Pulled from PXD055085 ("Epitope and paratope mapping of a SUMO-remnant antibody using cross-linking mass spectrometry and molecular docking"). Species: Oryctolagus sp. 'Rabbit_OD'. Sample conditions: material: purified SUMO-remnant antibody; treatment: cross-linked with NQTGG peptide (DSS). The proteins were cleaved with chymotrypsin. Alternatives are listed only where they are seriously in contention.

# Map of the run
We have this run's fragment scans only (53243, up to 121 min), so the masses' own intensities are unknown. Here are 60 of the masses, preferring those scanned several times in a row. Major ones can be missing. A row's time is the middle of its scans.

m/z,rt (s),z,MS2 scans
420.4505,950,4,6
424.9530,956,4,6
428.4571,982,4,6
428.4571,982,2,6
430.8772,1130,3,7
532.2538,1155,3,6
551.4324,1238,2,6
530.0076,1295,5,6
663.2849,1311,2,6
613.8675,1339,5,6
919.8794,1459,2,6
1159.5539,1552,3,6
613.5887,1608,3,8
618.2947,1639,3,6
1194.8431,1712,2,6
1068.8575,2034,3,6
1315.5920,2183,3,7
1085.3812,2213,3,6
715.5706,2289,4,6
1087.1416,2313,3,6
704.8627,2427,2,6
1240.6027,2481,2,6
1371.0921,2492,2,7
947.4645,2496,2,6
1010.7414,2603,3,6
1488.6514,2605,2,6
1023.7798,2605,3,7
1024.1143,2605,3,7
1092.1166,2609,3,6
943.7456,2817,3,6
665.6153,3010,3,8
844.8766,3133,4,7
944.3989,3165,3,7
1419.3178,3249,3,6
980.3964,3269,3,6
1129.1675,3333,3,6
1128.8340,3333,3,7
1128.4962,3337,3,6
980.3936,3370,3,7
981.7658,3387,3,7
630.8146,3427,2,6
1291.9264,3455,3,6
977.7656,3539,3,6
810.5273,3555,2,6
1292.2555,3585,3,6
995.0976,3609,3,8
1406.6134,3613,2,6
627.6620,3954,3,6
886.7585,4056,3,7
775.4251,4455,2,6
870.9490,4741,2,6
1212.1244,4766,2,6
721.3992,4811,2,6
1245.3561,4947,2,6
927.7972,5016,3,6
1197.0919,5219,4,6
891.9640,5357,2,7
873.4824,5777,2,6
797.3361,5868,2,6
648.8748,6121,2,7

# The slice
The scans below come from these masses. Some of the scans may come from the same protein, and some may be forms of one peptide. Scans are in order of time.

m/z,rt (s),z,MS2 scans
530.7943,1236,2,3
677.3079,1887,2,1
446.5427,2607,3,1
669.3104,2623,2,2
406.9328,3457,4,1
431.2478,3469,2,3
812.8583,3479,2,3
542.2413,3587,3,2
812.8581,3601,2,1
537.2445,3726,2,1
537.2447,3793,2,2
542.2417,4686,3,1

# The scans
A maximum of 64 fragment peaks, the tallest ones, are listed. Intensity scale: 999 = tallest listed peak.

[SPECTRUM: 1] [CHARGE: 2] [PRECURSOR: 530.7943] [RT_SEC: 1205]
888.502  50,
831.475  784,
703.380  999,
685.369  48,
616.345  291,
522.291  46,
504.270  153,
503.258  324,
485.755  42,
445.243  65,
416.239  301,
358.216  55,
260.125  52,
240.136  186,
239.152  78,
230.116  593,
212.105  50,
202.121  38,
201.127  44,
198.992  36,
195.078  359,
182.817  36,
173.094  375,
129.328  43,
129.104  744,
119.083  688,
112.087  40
Possible peptides:
#1 TQKSISRSPG	0.99
Matched peaks: [(173.094, "y2"), (260.125, "y3"), (503.258, "y5"), (616.345, "y6"), (703.380, "y7"), (831.475, "y8"), (416.239, "y8^2+"), (230.116, "b2"), (358.216, "b3"), (445.243, "b4"), (888.502, "b8"), (685.369, "y7-18"), (212.105, "b2-18"), (202.121, "a2"), (522.291, "precursor-17^2+"), (201.127, "internal SI"), (112.087, "immonium R-17")]

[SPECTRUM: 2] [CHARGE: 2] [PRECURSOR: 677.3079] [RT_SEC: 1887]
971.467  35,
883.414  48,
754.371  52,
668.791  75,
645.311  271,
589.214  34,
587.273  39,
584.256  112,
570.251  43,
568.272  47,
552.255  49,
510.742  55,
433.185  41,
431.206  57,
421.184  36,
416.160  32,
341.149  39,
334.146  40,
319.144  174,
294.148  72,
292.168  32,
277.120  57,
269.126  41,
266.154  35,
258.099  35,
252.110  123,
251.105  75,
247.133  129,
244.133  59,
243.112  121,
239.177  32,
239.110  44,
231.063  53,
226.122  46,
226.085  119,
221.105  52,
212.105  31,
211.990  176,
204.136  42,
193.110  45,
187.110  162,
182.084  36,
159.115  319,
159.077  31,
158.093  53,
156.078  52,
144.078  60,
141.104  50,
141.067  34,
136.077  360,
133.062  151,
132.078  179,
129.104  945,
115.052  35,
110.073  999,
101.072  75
Possible peptides:
#1 SVM[Oxidation]HEALHNHY	0.99
Matched peaks: [(182.084, "y1"), (319.144, "y2"), (433.185, "y3"), (570.251, "y4"), (754.371, "y6"), (883.414, "y7"), (510.742, "y8^2+"), (584.256, "y9^2+"), (187.110, "b2"), (334.146, "b3"), (416.160, "y3-17"), (159.115, "a2"), (645.311, "precursor-64^2+"), (668.791, "precursor-17^2+"), (252.110, "internal HN"), (110.073, "immonium H"), (136.077, "immonium Y")]

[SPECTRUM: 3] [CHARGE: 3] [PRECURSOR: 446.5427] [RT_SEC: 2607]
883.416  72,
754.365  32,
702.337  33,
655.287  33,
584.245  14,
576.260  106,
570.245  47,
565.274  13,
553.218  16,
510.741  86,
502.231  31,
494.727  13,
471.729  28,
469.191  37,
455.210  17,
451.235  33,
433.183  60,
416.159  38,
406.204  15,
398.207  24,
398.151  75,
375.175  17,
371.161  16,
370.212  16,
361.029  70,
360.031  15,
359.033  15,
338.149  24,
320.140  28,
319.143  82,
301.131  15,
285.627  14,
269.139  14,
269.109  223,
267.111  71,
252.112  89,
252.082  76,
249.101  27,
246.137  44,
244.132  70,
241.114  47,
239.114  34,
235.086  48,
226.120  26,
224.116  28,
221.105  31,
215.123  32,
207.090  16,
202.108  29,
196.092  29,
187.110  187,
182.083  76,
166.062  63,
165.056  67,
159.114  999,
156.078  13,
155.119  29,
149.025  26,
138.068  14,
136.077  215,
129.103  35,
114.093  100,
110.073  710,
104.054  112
Relative to scan 2, this peptide measures about 15.99 Da lighter. The peaks in common include that scan's b2, y1, y2, y3, y4, y6, y7 and y8^2+. Moved by the same mass, divided by the ion's charge: scan 2's y9^2+ to 576.260.
Possible peptides:
#1 SVMHEALHNHY	0.99
Matched peaks: [(182.083, "y1"), (319.143, "y2"), (433.183, "y3"), (570.245, "y4"), (285.627, "y4^2+"), (754.365, "y6"), (883.416, "y7"), (510.741, "y8^2+"), (576.260, "y9^2+"), (187.110, "b2"), (455.210, "b4"), (584.245, "b5"), (655.287, "b6"), (301.131, "y2-18"), (416.159, "y3-17"), (553.218, "y4-17"), (502.231, "y8-17^2+"), (159.114, "a2"), (224.116, "internal HN-28"), (239.114, "internal HE-28"), (241.114, "internal MH-28"), (249.101, "internal HE-18"), (252.112, "internal HN"), (267.111, "internal HE"), (269.109, "internal MH"), (320.140, "internal HEA-18"), (338.149, "internal HEA"), (398.151, "internal MHE"), (451.235, "internal HEAL"), (469.191, "internal MHEA"), (104.054, "immonium M"), (110.073, "immonium H"), (136.077, "immonium Y")]

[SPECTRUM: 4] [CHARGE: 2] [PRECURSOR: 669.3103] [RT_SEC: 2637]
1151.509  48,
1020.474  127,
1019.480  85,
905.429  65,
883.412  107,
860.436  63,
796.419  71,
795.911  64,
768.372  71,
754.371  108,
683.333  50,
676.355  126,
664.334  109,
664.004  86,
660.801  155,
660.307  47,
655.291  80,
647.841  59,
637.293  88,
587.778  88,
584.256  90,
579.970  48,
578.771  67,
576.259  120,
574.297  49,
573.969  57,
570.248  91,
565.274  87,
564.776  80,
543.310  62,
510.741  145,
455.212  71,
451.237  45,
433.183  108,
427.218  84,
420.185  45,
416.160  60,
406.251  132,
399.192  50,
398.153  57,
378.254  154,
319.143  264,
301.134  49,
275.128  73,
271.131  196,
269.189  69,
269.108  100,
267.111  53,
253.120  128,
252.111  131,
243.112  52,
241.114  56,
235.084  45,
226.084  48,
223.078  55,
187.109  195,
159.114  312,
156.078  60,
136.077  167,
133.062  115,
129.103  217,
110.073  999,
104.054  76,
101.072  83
The same neutral mass as scan 3, at another charge. Shared peaks include scan 3's b6, y2, y3, y4, y6, y7, y8^2+ and y9^2+.
Possible peptides:
#1 SVMHEALHNHY	0.99
Matched peaks: [(319.143, "y2"), (433.183, "y3"), (570.248, "y4"), (683.333, "y5"), (754.371, "y6"), (883.412, "y7"), (1020.474, "y8"), (510.741, "y8^2+"), (1151.509, "y9"), (576.259, "y9^2+"), (187.109, "b2"), (455.212, "b4"), (584.256, "b5"), (655.291, "b6"), (768.372, "b7"), (905.429, "b8"), (1019.480, "b9"), (578.771, "b10^2+"), (301.134, "y2-18"), (416.160, "y3-17"), (159.114, "a2"), (427.218, "a4"), (660.307, "precursor-18^2+"), (660.801, "precursor-17^2+"), (241.114, "internal MH-28"), (252.111, "internal HN"), (267.111, "internal HE"), (269.108, "internal MH"), (398.153, "internal MHE"), (451.237, "internal HEAL"), (104.054, "immonium M"), (110.073, "immonium H"), (136.077, "immonium Y")]

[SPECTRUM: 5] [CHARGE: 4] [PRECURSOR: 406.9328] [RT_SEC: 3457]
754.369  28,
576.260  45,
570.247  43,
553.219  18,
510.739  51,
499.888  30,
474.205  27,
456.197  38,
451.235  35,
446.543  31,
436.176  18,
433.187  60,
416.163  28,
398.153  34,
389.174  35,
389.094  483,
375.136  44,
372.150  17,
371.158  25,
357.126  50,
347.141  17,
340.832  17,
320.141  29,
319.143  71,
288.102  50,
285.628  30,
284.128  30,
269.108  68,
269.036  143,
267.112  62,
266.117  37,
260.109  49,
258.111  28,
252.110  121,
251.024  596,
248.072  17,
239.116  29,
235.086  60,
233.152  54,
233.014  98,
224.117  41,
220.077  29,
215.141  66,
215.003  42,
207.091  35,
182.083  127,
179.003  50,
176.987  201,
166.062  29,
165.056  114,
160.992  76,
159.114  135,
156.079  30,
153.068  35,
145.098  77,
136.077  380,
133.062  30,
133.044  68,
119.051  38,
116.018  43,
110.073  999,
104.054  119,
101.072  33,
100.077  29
Compared with scan 3, this peptide measures about 287.10 Da heavier. Shared peaks include that scan's y1, y2, y3, y4, y4^2+, y6, y8^2+ and y9^2+. Shifted by that mass: that scan's b2 to 474.205 (b4 here).
Possible peptides:
#1 [Delta:H(2)C(2)]-TC[Carbamidomethyl]SVMHEALHNHY	0.90
Matched peaks: [(182.083, "y1"), (319.143, "y2"), (433.187, "y3"), (570.247, "y4"), (285.628, "y4^2+"), (754.369, "y6"), (510.739, "y8^2+"), (340.832, "y8^3+"), (576.260, "y9^2+"), (446.543, "y11^3+"), (499.888, "y12^3+"), (288.102, "b2"), (375.136, "b3"), (474.205, "b4"), (436.176, "b7^2+"), (416.163, "y3-17"), (553.219, "y4-17"), (357.126, "b3-18"), (456.197, "b4-18"), (100.077, "a1"), (260.109, "a2"), (347.141, "a3"), (220.077, "internal C[Carbamidomethyl]S-28"), (224.117, "internal HN-28"), (239.116, "internal HE-28"), (248.072, "internal C[Carbamidomethyl]S"), (252.110, "internal HN"), (267.112, "internal HE"), (269.108, "internal MH"), (389.174, "internal HNH"), (398.153, "internal MHE"), (451.235, "internal HEAL"), (104.054, "immonium M"), (110.073, "immonium H"), (133.044, "immonium C(cam)"), (136.077, "immonium Y")]

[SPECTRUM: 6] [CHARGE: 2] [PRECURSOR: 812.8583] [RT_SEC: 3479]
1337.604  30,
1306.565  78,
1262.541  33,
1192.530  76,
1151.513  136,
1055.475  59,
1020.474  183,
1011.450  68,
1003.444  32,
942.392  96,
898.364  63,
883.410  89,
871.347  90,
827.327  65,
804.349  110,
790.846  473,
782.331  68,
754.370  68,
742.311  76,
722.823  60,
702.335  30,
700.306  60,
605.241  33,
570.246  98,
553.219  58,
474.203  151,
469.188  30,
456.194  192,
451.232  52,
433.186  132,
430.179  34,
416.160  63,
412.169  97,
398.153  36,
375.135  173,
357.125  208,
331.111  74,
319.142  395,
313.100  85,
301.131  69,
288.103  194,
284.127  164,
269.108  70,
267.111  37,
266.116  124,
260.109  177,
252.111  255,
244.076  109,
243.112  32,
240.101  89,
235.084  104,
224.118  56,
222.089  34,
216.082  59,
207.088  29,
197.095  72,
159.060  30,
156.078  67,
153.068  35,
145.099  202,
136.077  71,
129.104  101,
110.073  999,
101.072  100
Same neutral mass as scan 5, in a different charge state and at about the same time. The peaks in common include scan 5's b2, b3, b4, y2, y3, y4 and y6.
Possible peptides:
#1 [Delta:H(2)C(2)]-TC[Carbamidomethyl]SVMHEALHNHY	0.90
Matched peaks: [(319.142, "y2"), (433.186, "y3"), (570.246, "y4"), (754.370, "y6"), (883.410, "y7"), (1020.474, "y8"), (1151.513, "y9"), (1337.604, "y11"), (288.103, "b2"), (375.135, "b3"), (474.203, "b4"), (605.241, "b5"), (742.311, "b6"), (871.347, "b7"), (942.392, "b8"), (1055.475, "b9"), (1192.530, "b10"), (1306.565, "b11"), (301.131, "y2-18"), (416.160, "y3-17"), (553.219, "y4-17"), (1003.444, "y8-17"), (357.125, "b3-18"), (456.194, "b4-18"), (260.109, "a2"), (804.349, "precursor-17^2+"), (252.111, "internal HN"), (267.111, "internal HE"), (269.108, "internal MH"), (398.153, "internal MHE"), (451.232, "internal HEAL"), (469.188, "internal MHEA"), (110.073, "immonium H"), (136.077, "immonium Y")]

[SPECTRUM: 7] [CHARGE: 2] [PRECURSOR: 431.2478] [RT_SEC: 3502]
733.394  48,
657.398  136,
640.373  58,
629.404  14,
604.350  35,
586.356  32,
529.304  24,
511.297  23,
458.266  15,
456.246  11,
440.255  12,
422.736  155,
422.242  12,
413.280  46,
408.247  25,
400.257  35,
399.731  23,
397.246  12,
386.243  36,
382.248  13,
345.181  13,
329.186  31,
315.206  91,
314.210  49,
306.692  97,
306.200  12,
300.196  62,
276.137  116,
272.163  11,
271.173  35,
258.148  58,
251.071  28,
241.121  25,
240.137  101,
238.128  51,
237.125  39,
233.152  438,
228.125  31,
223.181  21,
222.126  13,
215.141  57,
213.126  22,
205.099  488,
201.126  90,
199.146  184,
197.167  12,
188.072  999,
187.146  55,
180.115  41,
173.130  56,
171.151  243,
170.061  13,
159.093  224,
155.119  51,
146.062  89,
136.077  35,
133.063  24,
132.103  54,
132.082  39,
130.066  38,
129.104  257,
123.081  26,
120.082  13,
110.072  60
Possible peptides:
#1 TVGSKALW	0.60
#2 AVSKTVAW	0.05
Matched peaks for the leading candidate: [(205.099, "y1"), (604.350, "y5"), (201.126, "b2"), (258.148, "b3"), (345.181, "b4"), (657.398, "b7"), (240.137, "b3-18"), (456.246, "b5-17"), (640.373, "b7-17"), (173.130, "a2"), (629.404, "a7"), (422.242, "precursor-18^2+"), (422.736, "precursor-17^2+"), (400.257, "internal SKAL"), (159.093, "immonium W")]

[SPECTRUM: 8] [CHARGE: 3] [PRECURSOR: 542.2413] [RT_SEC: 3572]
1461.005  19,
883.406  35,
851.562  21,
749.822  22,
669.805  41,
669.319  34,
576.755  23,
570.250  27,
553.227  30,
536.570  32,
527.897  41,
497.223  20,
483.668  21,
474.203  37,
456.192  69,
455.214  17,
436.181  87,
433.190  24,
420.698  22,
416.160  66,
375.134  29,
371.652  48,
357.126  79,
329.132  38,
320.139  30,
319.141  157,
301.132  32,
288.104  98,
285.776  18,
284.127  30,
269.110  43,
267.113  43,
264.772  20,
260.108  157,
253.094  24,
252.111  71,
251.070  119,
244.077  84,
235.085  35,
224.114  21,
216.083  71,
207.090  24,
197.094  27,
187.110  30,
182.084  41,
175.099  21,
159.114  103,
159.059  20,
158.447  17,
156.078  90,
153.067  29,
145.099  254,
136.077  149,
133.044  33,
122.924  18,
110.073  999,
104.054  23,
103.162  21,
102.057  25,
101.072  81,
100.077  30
The same neutral mass as scan 5, at another charge, but 2 min later. The peaks in common include that scan's b2, b3, b4, b7^2+, y1, y2, y3 and y4.
Possible peptides:
#1 [Delta:H(2)C(2)]-TC[Carbamidomethyl]SVMHEALHNHY	0.85
Matched peaks: [(182.084, "y1"), (319.141, "y2"), (433.190, "y3"), (570.250, "y4"), (883.406, "y7"), (669.319, "y11^2+"), (288.104, "b2"), (375.134, "b3"), (474.203, "b4"), (371.652, "b6^2+"), (436.181, "b7^2+"), (301.132, "y2-18"), (416.160, "y3-17"), (553.227, "y4-17"), (357.126, "b3-18"), (456.192, "b4-18"), (100.077, "a1"), (260.108, "a2"), (536.570, "precursor-17^3+"), (159.114, "internal SV-28"), (187.110, "internal SV"), (252.111, "internal HN"), (267.113, "internal HE"), (269.110, "internal MH"), (455.214, "internal SVMH"), (497.223, "internal VMHE"), (102.057, "immonium E"), (104.054, "immonium M"), (110.073, "immonium H"), (133.044, "immonium C(cam)"), (136.077, "immonium Y")]

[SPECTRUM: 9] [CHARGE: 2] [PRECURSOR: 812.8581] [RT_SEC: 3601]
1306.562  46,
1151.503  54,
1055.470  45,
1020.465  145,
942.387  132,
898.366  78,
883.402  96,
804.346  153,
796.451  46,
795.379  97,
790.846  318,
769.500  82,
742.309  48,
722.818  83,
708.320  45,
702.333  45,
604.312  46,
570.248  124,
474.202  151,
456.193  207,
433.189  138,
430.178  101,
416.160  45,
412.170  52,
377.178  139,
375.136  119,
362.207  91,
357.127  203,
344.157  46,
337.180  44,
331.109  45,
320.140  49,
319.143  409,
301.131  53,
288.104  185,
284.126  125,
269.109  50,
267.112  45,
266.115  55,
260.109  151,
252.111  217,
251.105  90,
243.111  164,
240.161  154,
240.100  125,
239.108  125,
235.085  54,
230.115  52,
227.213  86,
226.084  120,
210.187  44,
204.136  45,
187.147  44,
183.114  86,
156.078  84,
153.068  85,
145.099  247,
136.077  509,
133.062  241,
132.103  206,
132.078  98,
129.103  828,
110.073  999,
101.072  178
Same precursor as scan 6, but 2 min later. Recurring here: that scan's b9, b11, y2, y3, y4, y7, y8 and y9.
Possible peptides:
#1 [Delta:H(2)C(2)]-TC[Carbamidomethyl]SVMHEALHNHY	0.85
Matched peaks: [(319.143, "y2"), (433.189, "y3"), (570.248, "y4"), (883.402, "y7"), (1020.465, "y8"), (1151.503, "y9"), (288.104, "b2"), (375.136, "b3"), (474.202, "b4"), (742.309, "b6"), (942.387, "b8"), (1055.470, "b9"), (1306.562, "b11"), (301.131, "y2-18"), (416.160, "y3-17"), (357.127, "b3-18"), (456.193, "b4-18"), (260.109, "a2"), (804.346, "precursor-17^2+"), (252.111, "internal HN"), (267.112, "internal HE"), (269.109, "internal MH"), (110.073, "immonium H"), (136.077, "immonium Y")]

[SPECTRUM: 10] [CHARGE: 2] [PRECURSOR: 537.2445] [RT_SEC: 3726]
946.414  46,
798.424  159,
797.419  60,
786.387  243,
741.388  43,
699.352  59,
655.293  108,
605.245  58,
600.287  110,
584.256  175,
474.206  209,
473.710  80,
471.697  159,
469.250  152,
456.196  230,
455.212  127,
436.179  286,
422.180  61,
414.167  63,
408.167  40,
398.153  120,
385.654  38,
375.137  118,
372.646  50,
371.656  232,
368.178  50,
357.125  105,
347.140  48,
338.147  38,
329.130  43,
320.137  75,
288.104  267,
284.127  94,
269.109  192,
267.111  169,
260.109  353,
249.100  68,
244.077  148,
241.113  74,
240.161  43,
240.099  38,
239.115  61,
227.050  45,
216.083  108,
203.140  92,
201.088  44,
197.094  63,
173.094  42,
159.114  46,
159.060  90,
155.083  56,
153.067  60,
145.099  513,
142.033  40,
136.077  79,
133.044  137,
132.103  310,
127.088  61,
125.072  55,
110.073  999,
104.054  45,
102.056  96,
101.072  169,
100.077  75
Compared with scan 9, the neutral mass is about 551.23 Da lighter. Recurring here: that scan's b2, b3 and b4. Shifted by that mass: scan 9's y8 to 469.250 (y4 here), y9 to 600.287 (y5 here).
Possible peptides:
#1 [Delta:H(2)C(2)]-TC[Carbamidomethyl]SVMHEAL	0.90
Matched peaks: [(132.103, "y1"), (203.140, "y2"), (469.250, "y4"), (600.287, "y5"), (699.352, "y6"), (786.387, "y7"), (946.414, "y8"), (473.710, "y8^2+"), (288.104, "b2"), (375.137, "b3"), (474.206, "b4"), (605.245, "b5"), (371.656, "b6^2+"), (436.179, "b7^2+"), (471.697, "b8^2+"), (357.125, "b3-18"), (456.196, "b4-18"), (100.077, "a1"), (260.109, "a2"), (347.140, "a3"), (173.094, "internal EA-28"), (201.088, "internal EA"), (239.115, "internal HE-28"), (241.113, "internal MH-28"), (249.100, "internal HE-18"), (267.111, "internal HE"), (269.109, "internal MH"), (320.137, "internal HEA-18"), (338.147, "internal HEA"), (368.178, "internal VMH"), (398.153, "internal MHE"), (455.212, "internal SVMH"), (102.056, "immonium E"), (104.054, "immonium M"), (110.073, "immonium H"), (133.044, "immonium C(cam)")]

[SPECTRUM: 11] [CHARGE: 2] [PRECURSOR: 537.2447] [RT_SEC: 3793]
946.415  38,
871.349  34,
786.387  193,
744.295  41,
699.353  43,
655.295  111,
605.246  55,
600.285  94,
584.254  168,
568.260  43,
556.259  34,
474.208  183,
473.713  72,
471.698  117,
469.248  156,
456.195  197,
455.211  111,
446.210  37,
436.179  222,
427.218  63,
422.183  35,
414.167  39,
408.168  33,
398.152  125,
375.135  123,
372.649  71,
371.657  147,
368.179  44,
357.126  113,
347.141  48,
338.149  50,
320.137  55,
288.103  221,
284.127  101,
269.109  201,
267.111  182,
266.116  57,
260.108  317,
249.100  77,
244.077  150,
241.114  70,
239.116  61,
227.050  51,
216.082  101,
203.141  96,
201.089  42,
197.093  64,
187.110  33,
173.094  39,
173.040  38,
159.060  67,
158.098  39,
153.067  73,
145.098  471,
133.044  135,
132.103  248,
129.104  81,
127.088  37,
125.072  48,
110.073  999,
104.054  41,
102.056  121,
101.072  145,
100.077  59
Same precursor as scan 10. Recurring here: that scan's y1, y2, y4, y5, y6, y7, y8 and y8^2+.
Possible peptides:
#1 [Delta:H(2)C(2)]-TC[Carbamidomethyl]SVMHEAL	0.90
Matched peaks: [(132.103, "y1"), (203.141, "y2"), (469.248, "y4"), (600.285, "y5"), (699.353, "y6"), (786.387, "y7"), (946.415, "y8"), (473.713, "y8^2+"), (288.103, "b2"), (375.135, "b3"), (474.208, "b4"), (605.246, "b5"), (371.657, "b6^2+"), (871.349, "b7"), (436.179, "b7^2+"), (471.698, "b8^2+"), (357.126, "b3-18"), (456.195, "b4-18"), (100.077, "a1"), (260.108, "a2"), (347.141, "a3"), (446.210, "a4"), (173.094, "internal EA-28"), (187.110, "internal SV"), (201.089, "internal EA"), (239.116, "internal HE-28"), (241.114, "internal MH-28"), (249.100, "internal HE-18"), (267.111, "internal HE"), (269.109, "internal MH"), (320.137, "internal HEA-18"), (338.149, "internal HEA"), (368.179, "internal VMH"), (398.152, "internal MHE"), (455.211, "internal SVMH"), (102.056, "immonium E"), (104.054, "immonium M"), (110.073, "immonium H"), (133.044, "immonium C(cam)")]

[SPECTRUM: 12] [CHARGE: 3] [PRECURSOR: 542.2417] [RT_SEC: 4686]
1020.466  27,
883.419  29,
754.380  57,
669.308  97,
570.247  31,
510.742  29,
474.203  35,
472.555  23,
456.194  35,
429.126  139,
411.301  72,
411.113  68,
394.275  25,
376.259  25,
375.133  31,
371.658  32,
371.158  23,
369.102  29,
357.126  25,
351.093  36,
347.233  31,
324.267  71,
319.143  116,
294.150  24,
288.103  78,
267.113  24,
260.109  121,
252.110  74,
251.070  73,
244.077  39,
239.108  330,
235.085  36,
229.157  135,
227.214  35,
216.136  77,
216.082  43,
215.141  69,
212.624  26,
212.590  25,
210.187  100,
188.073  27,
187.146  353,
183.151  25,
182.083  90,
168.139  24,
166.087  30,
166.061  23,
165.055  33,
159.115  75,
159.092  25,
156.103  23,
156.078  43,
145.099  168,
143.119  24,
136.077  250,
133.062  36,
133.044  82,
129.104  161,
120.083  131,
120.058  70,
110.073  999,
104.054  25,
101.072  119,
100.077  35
Same neutral mass as scan 5, in a different charge state, but 20 min later. The peaks in common include that scan's b2, b3, b4, y1, y2, y4, y6 and y8^2+.
Possible peptides:
#1 [Delta:H(2)C(2)]-TC[Carbamidomethyl]SVMHEALHNHY	0.90
Matched peaks: [(182.083, "y1"), (319.143, "y2"), (570.247, "y4"), (754.380, "y6"), (883.419, "y7"), (1020.466, "y8"), (510.742, "y8^2+"), (669.308, "y11^2+"), (288.103, "b2"), (375.133, "b3"), (474.203, "b4"), (371.658, "b6^2+"), (357.126, "b3-18"), (456.194, "b4-18"), (100.077, "a1"), (260.109, "a2"), (104.054, "immonium M"), (110.073, "immonium H"), (133.044, "immonium C(cam)"), (136.077, "immonium Y")]

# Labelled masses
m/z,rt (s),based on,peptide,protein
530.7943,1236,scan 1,TQKSISRSPG,Ig gamma chain C region (P01870)
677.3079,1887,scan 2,SVM[Oxidation]HEALHNHY,Ig gamma chain C region (P01870)
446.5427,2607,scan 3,SVMHEALHNHY,Ig gamma chain C region (P01870)
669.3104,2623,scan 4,SVMHEALHNHY,Ig gamma chain C region (P01870)
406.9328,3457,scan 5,[Delta:H(2)C(2)]-TC[Carbamidomethyl]SVMHEALHNHY,Ig gamma chain C region (P01870)
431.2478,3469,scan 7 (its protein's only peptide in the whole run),TVGSKALW (uncertain),"PRPSAP2, if the peptide is right (rests on one peptide)"
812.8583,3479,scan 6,[Delta:H(2)C(2)]-TC[Carbamidomethyl]SVMHEALHNHY,Ig gamma chain C region (P01870)
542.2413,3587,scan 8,[Delta:H(2)C(2)]-TC[Carbamidomethyl]SVMHEALHNHY,Ig gamma chain C region (P01870)
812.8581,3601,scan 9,[Delta:H(2)C(2)]-TC[Carbamidomethyl]SVMHEALHNHY,Ig gamma chain C region (P01870)
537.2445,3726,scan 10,[Delta:H(2)C(2)]-TC[Carbamidomethyl]SVMHEAL,Ig gamma chain C region (P01870)
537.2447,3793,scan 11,[Delta:H(2)C(2)]-TC[Carbamidomethyl]SVMHEAL,Ig gamma chain C region (P01870)
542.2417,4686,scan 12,[Delta:H(2)C(2)]-TC[Carbamidomethyl]SVMHEALHNHY,Ig gamma chain C region (P01870)

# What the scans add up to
- Scans 1, 2, 3, 4, 5, 6, 8, 9, 10, 11 and 12: 4 peptides of Ig gamma chain C region (P01870, Oryctolagus cuniculus). These scans cover residues 300-322 of its 323 residues.